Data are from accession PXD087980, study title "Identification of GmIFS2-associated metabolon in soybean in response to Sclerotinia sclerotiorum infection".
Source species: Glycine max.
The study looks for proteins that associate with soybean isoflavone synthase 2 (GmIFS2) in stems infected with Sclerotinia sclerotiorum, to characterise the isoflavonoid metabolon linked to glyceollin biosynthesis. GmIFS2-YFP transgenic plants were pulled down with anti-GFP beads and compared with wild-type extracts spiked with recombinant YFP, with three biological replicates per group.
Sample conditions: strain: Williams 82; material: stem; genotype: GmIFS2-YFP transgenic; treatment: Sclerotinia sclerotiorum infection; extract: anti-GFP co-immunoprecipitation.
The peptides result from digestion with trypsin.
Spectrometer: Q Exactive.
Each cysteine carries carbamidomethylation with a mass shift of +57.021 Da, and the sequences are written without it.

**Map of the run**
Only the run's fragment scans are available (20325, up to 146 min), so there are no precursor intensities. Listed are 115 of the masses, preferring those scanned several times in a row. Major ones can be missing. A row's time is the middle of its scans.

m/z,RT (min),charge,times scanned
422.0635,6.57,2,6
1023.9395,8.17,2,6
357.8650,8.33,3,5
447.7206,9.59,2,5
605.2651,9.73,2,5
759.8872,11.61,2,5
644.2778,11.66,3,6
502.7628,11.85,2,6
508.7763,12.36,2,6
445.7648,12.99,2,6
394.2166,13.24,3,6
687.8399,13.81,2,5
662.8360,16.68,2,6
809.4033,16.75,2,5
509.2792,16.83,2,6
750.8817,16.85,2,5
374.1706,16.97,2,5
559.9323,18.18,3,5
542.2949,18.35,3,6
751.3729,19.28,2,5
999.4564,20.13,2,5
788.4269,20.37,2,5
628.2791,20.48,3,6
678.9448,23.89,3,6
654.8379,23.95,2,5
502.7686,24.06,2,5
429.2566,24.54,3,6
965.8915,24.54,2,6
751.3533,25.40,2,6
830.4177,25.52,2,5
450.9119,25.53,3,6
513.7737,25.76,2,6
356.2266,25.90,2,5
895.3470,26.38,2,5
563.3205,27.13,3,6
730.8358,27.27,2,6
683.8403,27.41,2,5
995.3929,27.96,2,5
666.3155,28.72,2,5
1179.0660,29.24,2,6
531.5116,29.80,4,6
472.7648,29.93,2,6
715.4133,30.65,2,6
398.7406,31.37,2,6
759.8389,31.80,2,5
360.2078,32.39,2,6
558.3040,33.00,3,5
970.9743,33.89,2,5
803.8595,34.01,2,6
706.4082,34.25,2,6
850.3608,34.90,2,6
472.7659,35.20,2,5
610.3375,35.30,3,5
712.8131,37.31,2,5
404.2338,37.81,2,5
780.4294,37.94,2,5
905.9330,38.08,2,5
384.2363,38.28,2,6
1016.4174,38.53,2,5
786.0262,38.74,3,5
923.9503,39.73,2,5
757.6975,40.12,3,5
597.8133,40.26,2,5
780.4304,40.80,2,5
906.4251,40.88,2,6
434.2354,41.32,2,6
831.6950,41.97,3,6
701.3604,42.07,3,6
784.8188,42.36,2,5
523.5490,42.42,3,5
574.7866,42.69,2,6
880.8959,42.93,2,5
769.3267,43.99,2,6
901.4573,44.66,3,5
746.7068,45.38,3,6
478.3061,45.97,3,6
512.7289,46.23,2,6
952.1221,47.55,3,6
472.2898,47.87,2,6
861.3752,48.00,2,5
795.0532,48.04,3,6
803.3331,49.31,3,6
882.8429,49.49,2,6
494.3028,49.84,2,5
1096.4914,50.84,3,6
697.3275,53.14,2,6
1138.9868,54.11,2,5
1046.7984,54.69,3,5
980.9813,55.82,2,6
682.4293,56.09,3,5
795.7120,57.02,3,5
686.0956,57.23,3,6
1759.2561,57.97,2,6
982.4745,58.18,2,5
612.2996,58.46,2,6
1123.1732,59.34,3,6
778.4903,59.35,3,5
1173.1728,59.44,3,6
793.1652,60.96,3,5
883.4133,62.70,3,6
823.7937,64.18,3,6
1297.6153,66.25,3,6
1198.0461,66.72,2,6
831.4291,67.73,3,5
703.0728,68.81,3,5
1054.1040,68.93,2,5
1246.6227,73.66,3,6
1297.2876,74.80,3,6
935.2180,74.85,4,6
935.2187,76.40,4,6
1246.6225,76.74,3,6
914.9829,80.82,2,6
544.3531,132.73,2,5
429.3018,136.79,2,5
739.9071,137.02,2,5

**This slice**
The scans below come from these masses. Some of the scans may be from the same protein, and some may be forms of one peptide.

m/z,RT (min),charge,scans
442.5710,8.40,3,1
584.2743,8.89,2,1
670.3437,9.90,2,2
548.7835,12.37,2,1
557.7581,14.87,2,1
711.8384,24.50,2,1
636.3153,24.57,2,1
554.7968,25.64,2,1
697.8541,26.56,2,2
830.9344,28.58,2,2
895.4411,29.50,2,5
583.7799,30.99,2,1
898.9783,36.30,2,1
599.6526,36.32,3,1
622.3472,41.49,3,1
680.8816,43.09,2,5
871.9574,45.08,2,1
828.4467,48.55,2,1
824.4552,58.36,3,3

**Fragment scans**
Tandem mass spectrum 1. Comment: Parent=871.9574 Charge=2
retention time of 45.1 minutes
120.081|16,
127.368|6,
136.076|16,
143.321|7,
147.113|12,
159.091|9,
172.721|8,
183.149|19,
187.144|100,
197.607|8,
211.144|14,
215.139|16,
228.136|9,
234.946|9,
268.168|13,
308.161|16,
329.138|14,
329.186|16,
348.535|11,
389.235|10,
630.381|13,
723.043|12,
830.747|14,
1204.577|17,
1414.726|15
Peak labels: y1 (147.113), y3 (389.235), y5 (630.381), y10 (1204.577), y12 (1414.726), b2 (215.139), b3 (329.186), a2 (187.144), int PL-CO (183.149), int PL (211.144), int PLG (268.168), immonium W (159.091)
Shortlist:
  TLNPLGWTDDQILEK (medium, 80%)
Protein: Sieve element occlusion f (SEOf, E2FKH7), if the peptide is right

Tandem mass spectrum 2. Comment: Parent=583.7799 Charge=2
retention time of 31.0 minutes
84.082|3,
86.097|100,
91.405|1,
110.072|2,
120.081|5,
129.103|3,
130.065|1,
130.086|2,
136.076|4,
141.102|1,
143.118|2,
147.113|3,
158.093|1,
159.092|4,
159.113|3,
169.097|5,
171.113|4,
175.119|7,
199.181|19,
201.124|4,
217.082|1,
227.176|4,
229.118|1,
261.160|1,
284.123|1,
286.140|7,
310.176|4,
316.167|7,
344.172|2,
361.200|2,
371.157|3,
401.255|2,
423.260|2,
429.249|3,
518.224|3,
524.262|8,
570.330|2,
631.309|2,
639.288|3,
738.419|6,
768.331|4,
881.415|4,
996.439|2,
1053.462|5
Peak labels: y1 (175.119), y2 (361.200), y3 (524.262), y4 (639.288), y5 (768.331), y6 (881.415), y7 (996.439), y8 (1053.462), b2 (171.113), b3 (286.140), y1-NH3 (158.093), y2-NH3 (344.172), y8-H2O++ (518.224), a2 (143.118), int DL-CO (201.124), int DL (229.118), immonium L/I (86.097), immonium Y (136.076), immonium W (159.092)
Shortlist:
  IGDLEDYWR (high, 99%)
Protein: Sieve element occlusion f (SEOf, E2FKH7)

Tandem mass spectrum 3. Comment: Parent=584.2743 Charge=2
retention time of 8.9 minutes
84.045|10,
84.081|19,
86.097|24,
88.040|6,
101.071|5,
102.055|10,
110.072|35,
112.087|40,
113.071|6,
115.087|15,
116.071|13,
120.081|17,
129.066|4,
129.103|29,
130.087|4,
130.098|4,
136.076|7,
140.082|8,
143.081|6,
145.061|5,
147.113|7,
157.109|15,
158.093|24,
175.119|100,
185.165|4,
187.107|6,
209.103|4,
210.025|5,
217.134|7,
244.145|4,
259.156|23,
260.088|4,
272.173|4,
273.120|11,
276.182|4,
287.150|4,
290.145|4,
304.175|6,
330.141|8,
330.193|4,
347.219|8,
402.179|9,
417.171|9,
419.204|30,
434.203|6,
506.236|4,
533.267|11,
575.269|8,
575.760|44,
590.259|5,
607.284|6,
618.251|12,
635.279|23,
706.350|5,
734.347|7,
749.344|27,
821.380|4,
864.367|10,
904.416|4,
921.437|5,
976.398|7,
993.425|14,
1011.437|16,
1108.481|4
Peak labels: y1 (175.119), y2 (290.145), y4 (434.203), y5 (533.267), y7 (749.344), y8 (864.367), y9 (1011.437), b2 (304.175), b3 (419.204), b4 (506.236), b5 (635.279), b6 (734.347), b7 (821.380), b9 (993.425), y1-H2O (157.109), y1-NH3 (158.093), y2-NH3 (273.120), y3-NH3 (330.141), y4-NH3 (417.171), b2-NH3 (287.150), b3-NH3 (402.179), b5-NH3 (618.251), b9-NH3 (976.398), a2 (276.182), a5 (607.284), a6 (706.350), precursor-H2O++ (575.269), precursor-NH3++ (575.760), int SG (145.061), int VS (187.107), int SGD (260.088), immonium E-H2O (84.045), immonium D (88.040), immonium E (102.055), immonium R-NH3 (112.087), immonium F (120.081)
Shortlist:
  RFDSEVSGDR (high, 99%)
Protein: AAA+ ATPase domain-containing protein (LOC100798637, I1LBA2)

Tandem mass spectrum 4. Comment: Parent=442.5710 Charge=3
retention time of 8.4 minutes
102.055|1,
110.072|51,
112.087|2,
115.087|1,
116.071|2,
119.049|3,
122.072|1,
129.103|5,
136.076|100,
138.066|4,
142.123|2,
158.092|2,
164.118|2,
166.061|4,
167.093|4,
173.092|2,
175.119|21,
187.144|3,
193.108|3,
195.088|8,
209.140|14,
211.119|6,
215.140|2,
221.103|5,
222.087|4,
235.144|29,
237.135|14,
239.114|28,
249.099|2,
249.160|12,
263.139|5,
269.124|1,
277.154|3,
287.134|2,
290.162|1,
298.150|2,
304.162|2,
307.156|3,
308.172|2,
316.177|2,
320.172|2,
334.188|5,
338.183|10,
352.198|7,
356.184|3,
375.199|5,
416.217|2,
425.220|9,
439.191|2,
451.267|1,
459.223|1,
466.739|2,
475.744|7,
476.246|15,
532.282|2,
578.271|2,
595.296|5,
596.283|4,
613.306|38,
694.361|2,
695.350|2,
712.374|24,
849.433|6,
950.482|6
Peak labels: y1 (175.119), y2 (304.162), y3 (375.199), y4 (476.246), y5 (613.306), y5++ (307.156), y6 (712.374), y7 (849.433), y7++ (425.220), y8 (950.482), y8++ (475.744), y9++ (532.282), b2 (263.139), y1-NH3 (158.092), y2-NH3 (287.134), y4-NH3 (459.223), y5-H2O (595.296), y5-NH3 (596.283), y5-H2O++ (298.150), y6-H2O (694.361), y6-NH3 (695.350), y7-H2O++ (416.217), y8-H2O++ (466.739), a2 (235.144), int TA (173.092), int IT-CO (187.144), int HV-CO (209.140), int TH-CO (211.119), int IT (215.140), int TH-H2O (221.103), int HV (237.135), int TH (239.114), int YI-CO (249.160), int YI (277.154), int THV-H2O (320.172), int ITH-H2O (334.188), int THV (338.183), int ITH (352.198), int HTAE (439.191), int ITHV (451.267), immonium E (102.055), immonium H (110.072), immonium R-NH3 (112.087), immonium Y (136.076)
Shortlist:
  VYITHVHTAER (high, 99%)
Protein: Sieve element occlusion f (SEOf, E2FKH7)

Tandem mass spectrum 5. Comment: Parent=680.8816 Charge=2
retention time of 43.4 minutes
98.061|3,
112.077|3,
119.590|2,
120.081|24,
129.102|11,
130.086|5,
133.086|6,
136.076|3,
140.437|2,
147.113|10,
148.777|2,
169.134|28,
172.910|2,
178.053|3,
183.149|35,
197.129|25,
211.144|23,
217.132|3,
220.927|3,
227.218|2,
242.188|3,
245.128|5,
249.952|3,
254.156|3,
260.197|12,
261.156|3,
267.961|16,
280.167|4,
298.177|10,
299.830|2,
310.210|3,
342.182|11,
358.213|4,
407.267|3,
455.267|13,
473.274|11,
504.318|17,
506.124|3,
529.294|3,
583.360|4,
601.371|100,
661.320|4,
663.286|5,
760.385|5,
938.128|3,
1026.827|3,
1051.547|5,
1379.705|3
Peak labels: y1 (147.113), y2 (260.197), y3 (407.267), y4 (504.318), y5 (601.371), y9 (1051.547), b2 (197.129), b3 (310.210), b7 (760.385), y1-H2O (129.102), y1-NH3 (130.086), y2-H2O (242.188), a2 (169.134), int PL-CO (183.149), int PL (211.144), int PF-CO (217.132), int PF (245.128), int PLS-H2O (280.167), int PLS (298.177), int PPF (342.182), int PFL (358.213), int PPFL (455.267), int PLSTFD (661.320), immonium F (120.081)
Shortlist:
  VPLSTFDPPFLK (high, 99%)
Protein: Sieve element occlusion f (SEOf, E2FKH7)

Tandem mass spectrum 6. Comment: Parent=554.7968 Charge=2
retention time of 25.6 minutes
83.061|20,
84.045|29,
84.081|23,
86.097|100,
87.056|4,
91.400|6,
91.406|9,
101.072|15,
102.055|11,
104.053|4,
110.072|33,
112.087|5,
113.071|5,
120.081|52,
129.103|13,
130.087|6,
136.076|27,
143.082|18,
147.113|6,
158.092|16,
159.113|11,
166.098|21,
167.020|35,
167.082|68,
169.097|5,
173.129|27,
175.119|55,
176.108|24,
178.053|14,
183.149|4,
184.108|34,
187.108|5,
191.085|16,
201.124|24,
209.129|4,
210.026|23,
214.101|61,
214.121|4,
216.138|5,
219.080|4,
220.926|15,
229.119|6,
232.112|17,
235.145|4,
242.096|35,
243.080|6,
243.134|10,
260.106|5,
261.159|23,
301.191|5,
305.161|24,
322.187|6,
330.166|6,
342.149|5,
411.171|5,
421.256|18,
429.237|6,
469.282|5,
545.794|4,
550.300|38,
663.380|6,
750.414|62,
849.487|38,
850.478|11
Peak labels: y1 (175.119), y2 (322.187), y3 (421.256), y4 (550.300), y5 (663.380), y6 (750.414), y7 (849.487), b2 (260.106), y1-NH3 (158.092), y2-NH3 (305.161), b2-H2O (242.096), b2-NH3 (243.080), b3-NH3 (342.149), a1 (101.072), a2 (232.112), precursor-H2O++ (545.794), int VS-CO (159.113), int VS-H2O (169.097), int SI-CO (173.129), int VS (187.108), int SI (201.124), int EV (229.119), int IE (243.134), int SIE (330.166), int VSIE (429.237), immonium E-H2O (84.045), immonium L/I (86.097), immonium E (102.055), immonium M (104.053), immonium R-NH3 (112.087), immonium F (120.081)
Shortlist:
  QMVSIEVFR (high, 99%)
Protein: Sieve element occlusion f (SEOf, E2FKH7)

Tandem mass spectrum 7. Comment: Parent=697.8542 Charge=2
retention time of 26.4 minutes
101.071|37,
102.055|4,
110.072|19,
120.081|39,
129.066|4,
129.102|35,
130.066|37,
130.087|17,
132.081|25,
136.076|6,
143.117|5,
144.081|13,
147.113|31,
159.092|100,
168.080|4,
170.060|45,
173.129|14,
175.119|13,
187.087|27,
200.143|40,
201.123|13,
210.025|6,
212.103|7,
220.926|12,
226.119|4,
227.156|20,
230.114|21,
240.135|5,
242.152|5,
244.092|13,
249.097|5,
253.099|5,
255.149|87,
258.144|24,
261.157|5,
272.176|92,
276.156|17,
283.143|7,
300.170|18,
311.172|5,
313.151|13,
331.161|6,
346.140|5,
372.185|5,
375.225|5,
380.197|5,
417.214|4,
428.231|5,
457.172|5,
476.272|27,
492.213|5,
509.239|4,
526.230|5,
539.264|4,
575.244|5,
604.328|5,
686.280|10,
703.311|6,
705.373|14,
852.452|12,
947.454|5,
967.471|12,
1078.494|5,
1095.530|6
Peak labels: y1 (147.113), y2 (276.156), y3 (375.225), y4 (476.272), y5 (604.328), y6 (705.373), y7 (852.452), y8 (967.471), y9 (1095.530), b2 (300.170), b3 (428.231), y1-H2O (129.102), y1-NH3 (130.087), y2-H2O (258.144), y9-NH3 (1078.494), y9-H2O++ (539.264), b4-NH3 (526.230), a2 (272.176), int TV-CO (173.129), int TV (201.123), int TQ-H2O (212.103), int TQ (230.114), int LQ (242.152), int QD (244.092), int TQT-H2O (313.151), int TQT (331.161), immonium Q (101.071), immonium E (102.055), immonium F (120.081), immonium W (159.092)
Shortlist:
  WLQDFTQTVEK (high, 99%)
Protein: a variant or close relative of Sieve element occlusion f (SEOf, E2FKH7)

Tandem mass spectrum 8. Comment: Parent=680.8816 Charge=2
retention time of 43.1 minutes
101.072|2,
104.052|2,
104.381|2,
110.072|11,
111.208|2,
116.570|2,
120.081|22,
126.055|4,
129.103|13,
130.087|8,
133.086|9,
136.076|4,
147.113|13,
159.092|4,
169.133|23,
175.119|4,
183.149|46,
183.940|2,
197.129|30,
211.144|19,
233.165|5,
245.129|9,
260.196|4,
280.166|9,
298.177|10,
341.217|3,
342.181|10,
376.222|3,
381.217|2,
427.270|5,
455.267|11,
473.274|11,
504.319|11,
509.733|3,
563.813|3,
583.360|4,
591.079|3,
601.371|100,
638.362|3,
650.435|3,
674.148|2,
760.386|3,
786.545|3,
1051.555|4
The same precursor as scan 5 and at about the same time. The peaks in common include scan 5's b2, b7, y1, y2, y4, y5 and y9.
Peak labels: y1 (147.113), y2 (260.196), y4 (504.319), y5 (601.371), y9 (1051.555), b2 (197.129), b7 (760.386), y1-H2O (129.103), y1-NH3 (130.087), a2 (169.133), int PL-CO (183.149), int PL (211.144), int PF (245.129), int PLS-H2O (280.166), int PLS (298.177), int PPF (342.181), int PPFL (455.267), immonium F (120.081)
Shortlist:
  VPLSTFDPPFLK (high, 99%)
Protein: Sieve element occlusion f (SEOf, E2FKH7)

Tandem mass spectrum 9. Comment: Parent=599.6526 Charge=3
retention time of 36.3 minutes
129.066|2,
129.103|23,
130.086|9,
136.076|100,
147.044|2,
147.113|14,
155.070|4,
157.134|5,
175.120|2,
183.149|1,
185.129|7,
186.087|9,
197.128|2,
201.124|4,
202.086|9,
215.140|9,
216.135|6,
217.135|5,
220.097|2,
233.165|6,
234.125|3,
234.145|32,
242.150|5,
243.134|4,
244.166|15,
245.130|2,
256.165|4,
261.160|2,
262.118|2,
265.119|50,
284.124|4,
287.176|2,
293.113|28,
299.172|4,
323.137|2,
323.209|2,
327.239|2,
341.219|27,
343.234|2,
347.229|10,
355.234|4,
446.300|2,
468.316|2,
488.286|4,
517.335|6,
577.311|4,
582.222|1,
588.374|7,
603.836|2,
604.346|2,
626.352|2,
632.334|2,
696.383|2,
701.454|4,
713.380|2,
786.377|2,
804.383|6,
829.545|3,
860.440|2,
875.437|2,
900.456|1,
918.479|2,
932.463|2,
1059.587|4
Peak labels: y1 (147.113), y2 (234.145), y3 (347.229), y4 (446.300), y5 (517.335), y6 (588.374), y7 (701.454), y8 (829.545), y10 (1059.587), y11++ (603.836), y13++ (696.383), b2 (293.113), y1-H2O (129.103), y1-NH3 (130.086), y2-H2O (216.135), y4-NH3++ (215.140), a2 (265.119), int IA-CO (157.134), int IA (185.129), int AN (186.087), int IS (201.124), int NF-CO (234.125), int AAV (242.150), int EI (243.134), int LAA (256.165), int NF (262.118), int IAN (299.172), int LAAV (355.234), immonium Y (136.076)
Shortlist:
  YEIANFDDKLAAVISK (high, 99%)
Protein: Sieve element occlusion f (SEOf, E2FKH7)

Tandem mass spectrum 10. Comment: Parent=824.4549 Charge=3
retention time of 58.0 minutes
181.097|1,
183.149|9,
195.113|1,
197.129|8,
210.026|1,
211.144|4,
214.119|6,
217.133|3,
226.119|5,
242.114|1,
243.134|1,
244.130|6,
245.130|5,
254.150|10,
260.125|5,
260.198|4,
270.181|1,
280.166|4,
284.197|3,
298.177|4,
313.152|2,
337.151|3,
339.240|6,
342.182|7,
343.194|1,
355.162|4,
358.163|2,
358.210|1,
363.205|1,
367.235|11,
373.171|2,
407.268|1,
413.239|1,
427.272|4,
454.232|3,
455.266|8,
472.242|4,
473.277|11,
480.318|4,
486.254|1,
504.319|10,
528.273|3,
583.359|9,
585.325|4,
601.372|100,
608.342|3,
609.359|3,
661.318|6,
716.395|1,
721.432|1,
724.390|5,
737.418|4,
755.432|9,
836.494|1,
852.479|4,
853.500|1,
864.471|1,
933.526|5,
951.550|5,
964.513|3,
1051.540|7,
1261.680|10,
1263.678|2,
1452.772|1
Compared with scan 5, this peptide measures about 1110.59 Da heavier. The peaks in common include that scan's y2, y3, y4, y5 and y9.
Peak labels: y2 (260.198), y3 (407.268), y4 (504.319), y5 (601.372), y6 (716.395), y8 (964.513), y9 (1051.540), y11 (1261.680), b3 (260.125), b3-H2O (242.114), b7-H2O (608.342), b8-H2O (721.432), int PL-CO (183.149), int PP (195.113), int PV (197.129), int PL (211.144), int PF-CO (217.133), int IE (243.134), int DK (244.130), int PF (245.130), int PVG (254.150), int VGL (270.181), int TPV-H2O (280.166), int GLI (284.197), int TPV (298.177), int PPF (342.182), int EDK-H2O (355.162), int IED (358.163), int PFL (358.210), int PVGL (367.235), int EDK (373.171), int GLIE (413.239), int PPFL (455.266), int EDKV (472.242), int PVGLI (480.318), int IEDK (486.254), int PVGLIE (609.359), int PLSTFD (661.318)
Shortlist:
  TGTPVGLIEDKVPLSTFDPPFLK (fairly high, 90%)
Protein: Sieve element occlusion f (SEOf, E2FKH7)

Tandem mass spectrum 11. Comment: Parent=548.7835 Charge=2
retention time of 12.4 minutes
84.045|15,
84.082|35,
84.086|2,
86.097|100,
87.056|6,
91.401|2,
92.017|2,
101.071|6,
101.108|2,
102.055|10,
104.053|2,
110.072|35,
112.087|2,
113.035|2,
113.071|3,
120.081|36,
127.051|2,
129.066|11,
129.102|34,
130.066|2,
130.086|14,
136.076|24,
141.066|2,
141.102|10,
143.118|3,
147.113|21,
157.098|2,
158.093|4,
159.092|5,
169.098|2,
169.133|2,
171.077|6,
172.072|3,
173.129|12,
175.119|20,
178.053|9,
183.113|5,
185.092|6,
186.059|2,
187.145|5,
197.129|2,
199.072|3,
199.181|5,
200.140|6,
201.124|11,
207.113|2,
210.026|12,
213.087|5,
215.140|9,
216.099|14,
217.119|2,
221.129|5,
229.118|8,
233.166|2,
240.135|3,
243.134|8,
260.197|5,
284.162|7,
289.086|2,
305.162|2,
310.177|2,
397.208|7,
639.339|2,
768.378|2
Peak labels: y1 (147.113), y2 (310.177), y3 (397.208), y5 (639.339), y6 (768.378), b2 (216.099), y1-H2O (129.102), y1-NH3 (130.086), b2-NH3 (199.072), immonium E-H2O (84.045), immonium K-NH3 (84.082), immonium L/I (86.097), immonium N (87.056), immonium K (101.108), immonium E (102.055), immonium Y (136.076)
Shortlist:
  TNLELESYK (high, 99%)
Protein: AAA+ ATPase domain-containing protein (LOC100798637, I1LBA2)

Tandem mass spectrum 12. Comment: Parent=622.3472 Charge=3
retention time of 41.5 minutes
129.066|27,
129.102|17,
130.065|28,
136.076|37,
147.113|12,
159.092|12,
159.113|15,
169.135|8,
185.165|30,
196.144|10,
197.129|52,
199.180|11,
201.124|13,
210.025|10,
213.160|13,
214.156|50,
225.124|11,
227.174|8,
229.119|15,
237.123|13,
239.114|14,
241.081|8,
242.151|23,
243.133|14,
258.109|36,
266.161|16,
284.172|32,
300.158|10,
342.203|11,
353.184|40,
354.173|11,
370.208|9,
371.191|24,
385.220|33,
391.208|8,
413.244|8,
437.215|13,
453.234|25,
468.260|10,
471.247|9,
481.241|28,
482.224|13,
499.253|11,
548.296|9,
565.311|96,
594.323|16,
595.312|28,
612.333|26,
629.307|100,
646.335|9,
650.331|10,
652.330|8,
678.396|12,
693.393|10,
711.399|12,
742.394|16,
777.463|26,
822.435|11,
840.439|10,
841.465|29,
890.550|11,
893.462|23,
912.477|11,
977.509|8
Peak labels: y1 (147.113), y2 (284.172), y3 (385.220), y5 (629.307), y6 (742.394), y7 (841.465), b2 (242.151), b3 (370.208), b4 (499.253), b5 (612.333), b6 (711.399), b7 (840.439), y1-H2O (129.102), y2-H2O (266.161), y4-CH4SO (468.260), y5-CH4SO (565.311), y6-CH4SO (678.396), y7-CH4SO (777.463), y8-CH4SO (890.550), b2-NH3 (225.124), b3-NH3 (353.184), b4-H2O (481.241), b4-NH3 (482.224), b5-H2O (594.323), b5-NH3 (595.312), b6-H2O (693.393), b7-H2O (822.435), b8-H2O (893.462), a2 (214.156), int LV-CO (185.165), int VE-CO (201.124), int LV (213.160), int VE (229.119), int TH (239.114), int EL (243.133), int QE (258.109), int VEA (300.158), int ELV (342.203), int IQE (371.191), int ELVE (471.247)
Shortlist:
  QIQELVEAIVLPM[+15.9949]THK (high, 98%)
Protein: AAA+ ATPase domain-containing protein (LOC100798637, I1LBA2)

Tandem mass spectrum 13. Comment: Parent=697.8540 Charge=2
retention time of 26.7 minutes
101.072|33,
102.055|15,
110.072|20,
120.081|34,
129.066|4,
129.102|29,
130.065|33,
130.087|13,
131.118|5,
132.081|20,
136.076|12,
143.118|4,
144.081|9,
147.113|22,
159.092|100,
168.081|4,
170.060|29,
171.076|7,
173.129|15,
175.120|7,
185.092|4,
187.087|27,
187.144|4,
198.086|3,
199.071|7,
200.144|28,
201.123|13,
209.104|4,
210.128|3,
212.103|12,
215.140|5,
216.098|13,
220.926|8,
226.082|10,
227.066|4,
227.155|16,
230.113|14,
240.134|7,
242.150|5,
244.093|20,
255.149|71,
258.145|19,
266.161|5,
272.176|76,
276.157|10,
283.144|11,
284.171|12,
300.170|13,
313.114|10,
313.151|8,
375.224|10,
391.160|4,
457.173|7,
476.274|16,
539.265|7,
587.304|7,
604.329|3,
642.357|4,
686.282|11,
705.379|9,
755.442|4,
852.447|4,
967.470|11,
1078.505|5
The same precursor as scan 7 and at about the same time. Recurring here: that scan's y1, y2, y3, y4, y5, y6, y7 and y8.
Peak labels: y1 (147.113), y2 (276.157), y3 (375.224), y4 (476.274), y5 (604.329), y6 (705.379), y7 (852.447), y8 (967.470), b2 (300.170), y1-H2O (129.102), y1-NH3 (130.087), y2-H2O (258.145), y5-NH3 (587.304), y9-NH3 (1078.505), y9-H2O++ (539.265), a2 (272.176), int QDF (391.160), immonium Q (101.072), immonium E (102.055), immonium F (120.081), immonium W (159.092)
Shortlist:
  WLQDFTQTVEK (high, 99%)
Protein: a variant or close relative of Sieve element occlusion f (SEOf, E2FKH7)

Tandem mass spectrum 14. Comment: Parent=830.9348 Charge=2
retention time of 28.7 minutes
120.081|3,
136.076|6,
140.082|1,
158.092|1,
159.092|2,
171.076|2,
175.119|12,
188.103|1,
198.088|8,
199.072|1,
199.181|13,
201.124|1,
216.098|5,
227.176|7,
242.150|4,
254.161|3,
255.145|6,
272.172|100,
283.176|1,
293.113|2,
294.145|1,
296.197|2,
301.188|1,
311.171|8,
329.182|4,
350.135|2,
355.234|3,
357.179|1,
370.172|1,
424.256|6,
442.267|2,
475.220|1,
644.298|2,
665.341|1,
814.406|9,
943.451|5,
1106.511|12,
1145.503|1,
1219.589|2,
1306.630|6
Peak labels: y1 (175.119), y2 (272.172), y5 (644.298), y7 (814.406), y8 (943.451), y9 (1106.511), y10 (1219.589), y11 (1306.630), b2 (227.176), b3 (355.234), b4 (442.267), y1-NH3 (158.092), y2-H2O (254.161), y2-NH3 (255.145), y3-NH3 (370.172), b4-H2O (424.256), a2 (199.181), int QS-CO (188.103), int QS-H2O (198.088), int SI (201.124), int QS (216.098), int LQ (242.150), int YE (293.113), int LQS-H2O (311.171), int LQS (329.182), int YEG (350.135), immonium Y (136.076)
Shortlist:
  LLQSIYEGLQEDPR (high, 99%)
Protein: Sieve element occlusion f (SEOf, E2FKH7)

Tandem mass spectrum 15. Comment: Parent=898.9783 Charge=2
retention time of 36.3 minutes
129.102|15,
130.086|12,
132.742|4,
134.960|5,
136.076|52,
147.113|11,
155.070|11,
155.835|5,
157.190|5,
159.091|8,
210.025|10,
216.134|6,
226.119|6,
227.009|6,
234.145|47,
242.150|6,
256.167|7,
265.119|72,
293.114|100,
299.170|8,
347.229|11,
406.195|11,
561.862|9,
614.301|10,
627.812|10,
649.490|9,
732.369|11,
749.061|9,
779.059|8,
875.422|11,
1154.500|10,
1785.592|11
Same neutral mass as scan 9, at another charge and at about the same time. Recurring here: scan 9's b2, y1, y2 and y3.
Peak labels: y1 (147.113), y2 (234.145), y3 (347.229), b2 (293.114), b3 (406.195), y1-H2O (129.102), y1-NH3 (130.086), y2-H2O (216.134), a2 (265.119), int AAV (242.150), int LAA (256.167), int IAN (299.170), immonium Y (136.076)
Shortlist:
  YEIANFDDKLAAVISK (fairly high, 90%)
Protein: Sieve element occlusion f (SEOf, E2FKH7)

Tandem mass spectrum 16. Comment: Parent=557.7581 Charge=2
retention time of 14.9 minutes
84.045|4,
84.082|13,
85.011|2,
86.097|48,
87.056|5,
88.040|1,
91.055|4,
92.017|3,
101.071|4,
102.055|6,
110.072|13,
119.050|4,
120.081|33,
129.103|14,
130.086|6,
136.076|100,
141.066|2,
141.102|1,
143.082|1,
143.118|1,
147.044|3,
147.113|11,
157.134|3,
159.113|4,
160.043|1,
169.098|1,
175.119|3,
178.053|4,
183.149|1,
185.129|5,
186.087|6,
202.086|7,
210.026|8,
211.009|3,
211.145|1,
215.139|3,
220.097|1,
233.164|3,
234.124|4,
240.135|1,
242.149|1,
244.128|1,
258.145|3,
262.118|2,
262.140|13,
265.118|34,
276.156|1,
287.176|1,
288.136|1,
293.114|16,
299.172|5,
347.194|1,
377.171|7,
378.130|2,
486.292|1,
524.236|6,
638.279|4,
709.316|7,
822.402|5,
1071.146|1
Peak labels: y1 (147.113), y2 (262.140), y3 (377.171), y4 (524.236), y5 (638.279), y6 (709.316), y7 (822.402), b2 (293.114), y1-H2O (129.103), y1-NH3 (130.086), y2-H2O (244.128), a2 (265.118), int IA-CO (157.134), int IA (185.129), int AN (186.087), int NF-CO (234.124), int NF (262.118), int IAN (299.172), int FDD (378.130), immonium E-H2O (84.045), immonium K-NH3 (84.082), immonium L/I (86.097), immonium N (87.056), immonium D (88.040), immonium E (102.055), immonium F (120.081), immonium Y (136.076)
Shortlist:
  YEIANFDDK (high, 99%)
Protein: Sieve element occlusion f (SEOf, E2FKH7)

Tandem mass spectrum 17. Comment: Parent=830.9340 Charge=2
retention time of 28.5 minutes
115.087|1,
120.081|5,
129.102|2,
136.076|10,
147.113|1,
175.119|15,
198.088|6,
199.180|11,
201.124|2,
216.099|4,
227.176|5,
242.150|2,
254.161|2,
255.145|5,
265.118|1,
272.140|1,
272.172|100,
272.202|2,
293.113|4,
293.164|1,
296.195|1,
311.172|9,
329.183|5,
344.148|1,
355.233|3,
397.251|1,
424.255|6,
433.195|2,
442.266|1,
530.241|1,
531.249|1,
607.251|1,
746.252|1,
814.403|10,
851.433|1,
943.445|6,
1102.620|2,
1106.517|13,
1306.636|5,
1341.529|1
The same precursor as scan 14 and at about the same time. Recurring here: that scan's b3, b4, y1, y2, y7, y8, y9 and y11.
Peak labels: y1 (175.119), y2 (272.172), y7 (814.403), y8 (943.445), y9 (1106.517), y11 (1306.636), b2 (227.176), b3 (355.233), b4 (442.266), y2-H2O (254.161), y2-NH3 (255.145), b4-H2O (424.255), a2 (199.180), int QS-H2O (198.088), int SI (201.124), int QS (216.099), int LQ (242.150), int YE-CO (265.118), int YE (293.113), int LQS-H2O (311.172), int LQS (329.183), immonium Y (136.076)
Shortlist:
  LLQSIYEGLQEDPR (high, 99%)
Protein: Sieve element occlusion f (SEOf, E2FKH7)

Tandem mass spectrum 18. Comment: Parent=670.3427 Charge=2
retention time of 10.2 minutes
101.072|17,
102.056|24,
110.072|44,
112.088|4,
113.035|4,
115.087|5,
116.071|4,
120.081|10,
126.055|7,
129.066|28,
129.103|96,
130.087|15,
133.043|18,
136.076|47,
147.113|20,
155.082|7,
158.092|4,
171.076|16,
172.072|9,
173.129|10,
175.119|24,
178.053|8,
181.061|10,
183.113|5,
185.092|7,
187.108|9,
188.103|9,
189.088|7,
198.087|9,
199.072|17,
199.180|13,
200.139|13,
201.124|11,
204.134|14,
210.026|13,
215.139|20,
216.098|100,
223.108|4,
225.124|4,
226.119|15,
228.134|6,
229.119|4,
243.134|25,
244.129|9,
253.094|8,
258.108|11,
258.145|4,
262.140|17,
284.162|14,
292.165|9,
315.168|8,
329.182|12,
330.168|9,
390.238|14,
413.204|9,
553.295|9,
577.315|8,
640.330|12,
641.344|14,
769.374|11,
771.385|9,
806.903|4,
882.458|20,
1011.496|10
Against scan 11, the neutral mass is about 243.12 Da heavier. Shared peaks include scan 11's b2 and y1. Moved by the same mass: that scan's y2 to 553.295 (y4 here), y3 to 640.330 (y5 here), y5 to 882.458 (y7 here), y6 to 1011.496 (y8 here).
Peak labels: y1 (147.113), y2 (262.140), y3 (390.238), y4 (553.295), y5 (640.330), y6 (769.374), y7 (882.458), y8 (1011.496), b2 (216.098), b3 (329.182), y1-H2O (129.103), y1-NH3 (130.087), y2-H2O (244.129), b2-H2O (198.087), b2-NH3 (199.072), a2 (188.103), int LES (330.168), immonium E (102.056), immonium Y (136.076)
Shortlist:
  TNLELESYKDK (high, 99%)
Protein: AAA+ ATPase domain-containing protein (LOC100798637, I1LBA2)

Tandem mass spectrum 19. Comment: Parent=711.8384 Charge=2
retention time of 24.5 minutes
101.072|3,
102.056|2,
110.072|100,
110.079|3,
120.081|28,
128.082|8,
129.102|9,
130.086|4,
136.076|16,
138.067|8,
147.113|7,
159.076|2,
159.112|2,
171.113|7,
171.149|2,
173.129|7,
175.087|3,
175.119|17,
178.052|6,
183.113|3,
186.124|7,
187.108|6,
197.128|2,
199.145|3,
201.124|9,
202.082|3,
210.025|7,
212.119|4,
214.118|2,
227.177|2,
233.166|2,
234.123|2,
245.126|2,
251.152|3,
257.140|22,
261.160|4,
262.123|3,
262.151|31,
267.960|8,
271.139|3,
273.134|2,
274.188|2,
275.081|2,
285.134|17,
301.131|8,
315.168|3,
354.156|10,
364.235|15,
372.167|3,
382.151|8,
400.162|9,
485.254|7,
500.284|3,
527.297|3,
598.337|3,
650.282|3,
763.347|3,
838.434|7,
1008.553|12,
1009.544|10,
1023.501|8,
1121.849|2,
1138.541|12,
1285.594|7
Peak labels: y1 (175.119), y2 (262.151), y6 (650.282), y7 (763.347), y9 (1023.501), y10 (1138.541), y11 (1285.594), b2 (285.134), b3 (400.162), y2-NH3 (245.126), b3-H2O (382.151), a2 (257.140), a3 (372.167), int LG (171.113), int LL (227.177), int FL-CO (233.166), int FL (261.160), immonium E (102.056), immonium H (110.072), immonium F (120.081)
Shortlist:
  HFDFLLGESDSR (high, 99%)
Protein: Sieve element occlusion f (SEOf, E2FKH7)

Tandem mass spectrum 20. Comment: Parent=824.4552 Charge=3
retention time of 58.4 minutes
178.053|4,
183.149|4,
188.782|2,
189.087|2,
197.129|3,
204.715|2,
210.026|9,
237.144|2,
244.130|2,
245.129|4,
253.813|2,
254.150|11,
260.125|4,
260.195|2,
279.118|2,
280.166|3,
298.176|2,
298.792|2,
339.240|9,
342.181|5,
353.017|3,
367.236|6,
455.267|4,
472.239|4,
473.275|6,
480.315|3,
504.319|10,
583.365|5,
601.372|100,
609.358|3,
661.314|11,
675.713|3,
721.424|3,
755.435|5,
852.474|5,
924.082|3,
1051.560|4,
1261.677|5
The same precursor as scan 10 and at about the same time. The peaks in common include that scan's b3, y2, y4, y5, y9 and y11.
Peak labels: y2 (260.195), y4 (504.319), y5 (601.372), y9 (1051.560), y11 (1261.677), b3 (260.125), b8-H2O (721.424), int ST (189.087), int PV (197.129), int DK (244.130), int PF (245.129), int PVG (254.150), int TPV-H2O (280.166), int TPV (298.176), int PPF (342.181), int PVGL (367.236), int PPFL (455.267), int EDKV (472.239), int PVGLIE (609.358)
Shortlist:
  TGTPVGLIEDKVPLSTFDPPFLK (fairly high, 90%)
Protein: Sieve element occlusion f (SEOf, E2FKH7)

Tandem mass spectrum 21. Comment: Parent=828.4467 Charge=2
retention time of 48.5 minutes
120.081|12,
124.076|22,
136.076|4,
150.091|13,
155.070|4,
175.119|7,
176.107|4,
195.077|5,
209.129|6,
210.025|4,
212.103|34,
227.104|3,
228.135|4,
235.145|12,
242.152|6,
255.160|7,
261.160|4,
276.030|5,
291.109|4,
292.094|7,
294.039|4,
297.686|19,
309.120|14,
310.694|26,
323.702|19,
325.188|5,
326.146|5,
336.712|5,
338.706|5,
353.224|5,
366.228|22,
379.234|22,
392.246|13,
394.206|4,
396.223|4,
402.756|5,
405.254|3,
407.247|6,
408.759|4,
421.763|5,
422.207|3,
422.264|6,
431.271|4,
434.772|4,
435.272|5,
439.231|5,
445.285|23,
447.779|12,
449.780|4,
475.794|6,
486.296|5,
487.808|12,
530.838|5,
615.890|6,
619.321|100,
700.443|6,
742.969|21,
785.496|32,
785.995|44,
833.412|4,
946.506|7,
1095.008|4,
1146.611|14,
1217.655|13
Peak labels: y1 (175.119), y5 (619.321), y7 (833.412), y8 (946.506), y10 (1146.611), y11 (1217.655), b2 (212.103), b3 (326.146), b4 (439.231), b2-NH3 (195.077), b3-NH3 (309.120), b4-NH3 (422.207), int PNL (325.188), int PNLA (396.223), immonium F (120.081)
Shortlist:
  NPNLASLIVDPEFAR (high, 99%)
Protein: 6-phosphogluconate dehydrogenase, decarboxylating (LOC100803740, I1KPH6)

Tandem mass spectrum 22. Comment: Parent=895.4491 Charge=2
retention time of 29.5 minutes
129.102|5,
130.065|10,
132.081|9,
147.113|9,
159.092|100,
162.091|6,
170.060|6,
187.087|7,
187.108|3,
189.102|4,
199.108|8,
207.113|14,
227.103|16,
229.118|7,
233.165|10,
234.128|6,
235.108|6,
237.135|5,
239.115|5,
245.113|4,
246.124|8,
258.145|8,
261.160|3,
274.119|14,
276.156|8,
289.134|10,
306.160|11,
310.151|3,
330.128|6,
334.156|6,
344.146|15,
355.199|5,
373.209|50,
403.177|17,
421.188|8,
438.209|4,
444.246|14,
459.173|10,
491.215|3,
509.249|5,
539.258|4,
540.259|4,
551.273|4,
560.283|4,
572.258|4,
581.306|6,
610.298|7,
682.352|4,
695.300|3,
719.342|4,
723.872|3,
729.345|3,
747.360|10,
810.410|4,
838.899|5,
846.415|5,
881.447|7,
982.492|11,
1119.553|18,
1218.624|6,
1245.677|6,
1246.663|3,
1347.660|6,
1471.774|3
Peak labels: y1 (147.113), y2 (276.156), y3 (373.209), y7 (747.360), y8 (846.415), y1-H2O (129.102), y2-H2O (258.145), y3-H2O (355.199), y7-H2O (729.345)
Shortlist:
  SDLPGIDVFVSTADPEK (medium, 80%)
Protein: Cellulose synthase-like protein D5 (LOC100797597, I1JQP8), if the peptide is right

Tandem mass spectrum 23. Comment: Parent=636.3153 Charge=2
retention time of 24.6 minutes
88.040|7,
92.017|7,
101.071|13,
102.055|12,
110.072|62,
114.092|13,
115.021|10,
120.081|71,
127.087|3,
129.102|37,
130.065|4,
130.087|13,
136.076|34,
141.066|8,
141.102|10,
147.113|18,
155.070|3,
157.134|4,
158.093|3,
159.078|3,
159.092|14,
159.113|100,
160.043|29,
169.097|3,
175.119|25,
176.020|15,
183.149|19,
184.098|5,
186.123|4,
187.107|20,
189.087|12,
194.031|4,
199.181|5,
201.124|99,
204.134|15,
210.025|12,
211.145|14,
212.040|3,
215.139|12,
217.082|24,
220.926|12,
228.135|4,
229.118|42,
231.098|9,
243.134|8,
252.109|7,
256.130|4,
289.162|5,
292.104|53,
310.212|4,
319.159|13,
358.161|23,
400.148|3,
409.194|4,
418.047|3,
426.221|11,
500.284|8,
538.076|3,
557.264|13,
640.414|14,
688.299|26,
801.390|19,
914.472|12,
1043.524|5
Peak labels: y1 (175.119), y2 (289.162), y3 (426.221), y4 (557.264), y5 (688.299), y6 (801.390), y7 (914.472), y8 (1043.524), b2 (229.118), b3 (358.161), y1-NH3 (158.093), y3-NH3 (409.194), a1 (88.040), a2 (201.124), int MMH (400.148), immonium E (102.055), immonium H (110.072)
Shortlist:
  DLELLMMHNR (high, 99%)
Protein: Uncharacterized protein (LOC100499946, I1KSB8)

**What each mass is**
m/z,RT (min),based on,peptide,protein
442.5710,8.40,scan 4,VYITHVHTAER,SEOf
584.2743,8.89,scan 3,RFDSEVSGDR,AAA+ ATPase domain-containing protein (I1LBA2)
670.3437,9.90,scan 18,TNLELESYKDK,AAA+ ATPase domain-containing protein (I1LBA2)
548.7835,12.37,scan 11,TNLELESYK,AAA+ ATPase domain-containing protein (I1LBA2)
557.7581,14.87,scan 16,YEIANFDDK,SEOf
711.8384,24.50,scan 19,HFDFLLGESDSR,SEOf
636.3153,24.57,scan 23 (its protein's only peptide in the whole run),DLELLMMHNR,Uncharacterized protein (I1KSB8) (rests on one peptide)
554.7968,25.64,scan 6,QMVSIEVFR,SEOf
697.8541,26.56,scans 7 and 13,WLQDFTQTVEK,a variant or close relative of SEOf
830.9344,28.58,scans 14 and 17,LLQSIYEGLQEDPR,SEOf
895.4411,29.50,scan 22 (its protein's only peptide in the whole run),SDLPGIDVFVSTADPEK (uncertain),"Cellulose synthase-like protein D5 (I1JQP8), if the peptide is right (rests on one peptide)"
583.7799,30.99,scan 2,IGDLEDYWR,SEOf
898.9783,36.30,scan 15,YEIANFDDKLAAVISK,SEOf
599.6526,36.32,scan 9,YEIANFDDKLAAVISK,SEOf
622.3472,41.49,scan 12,QIQELVEAIVLPM[+15.9949]THK,AAA+ ATPase domain-containing protein (I1LBA2)
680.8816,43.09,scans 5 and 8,VPLSTFDPPFLK,SEOf
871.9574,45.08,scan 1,TLNPLGWTDDQILEK (uncertain),"SEOf, if the peptide is right"
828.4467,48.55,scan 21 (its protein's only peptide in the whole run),NPNLASLIVDPEFAR,"6-phosphogluconate dehydrogenase, decarboxylating (I1KPH6) (rests on one peptide)"
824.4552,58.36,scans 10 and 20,TGTPVGLIEDKVPLSTFDPPFLK,SEOf

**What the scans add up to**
- Scans 2, 4, 5, 6, 7, 8, 9, 10, 13, 14, 15, 16, 17, 19 and 20: 10 peptides of Sieve element occlusion f (SEOf, E2FKH7) or of its close relatives. Scan 1 may belong here too.
- Scans 3, 11, 12 and 18: 4 peptides of AAA+ ATPase domain-containing protein (LOC100798637, I1LBA2). These scans cover residues 45-55, 178-193 and 279-288 of its 423 residues.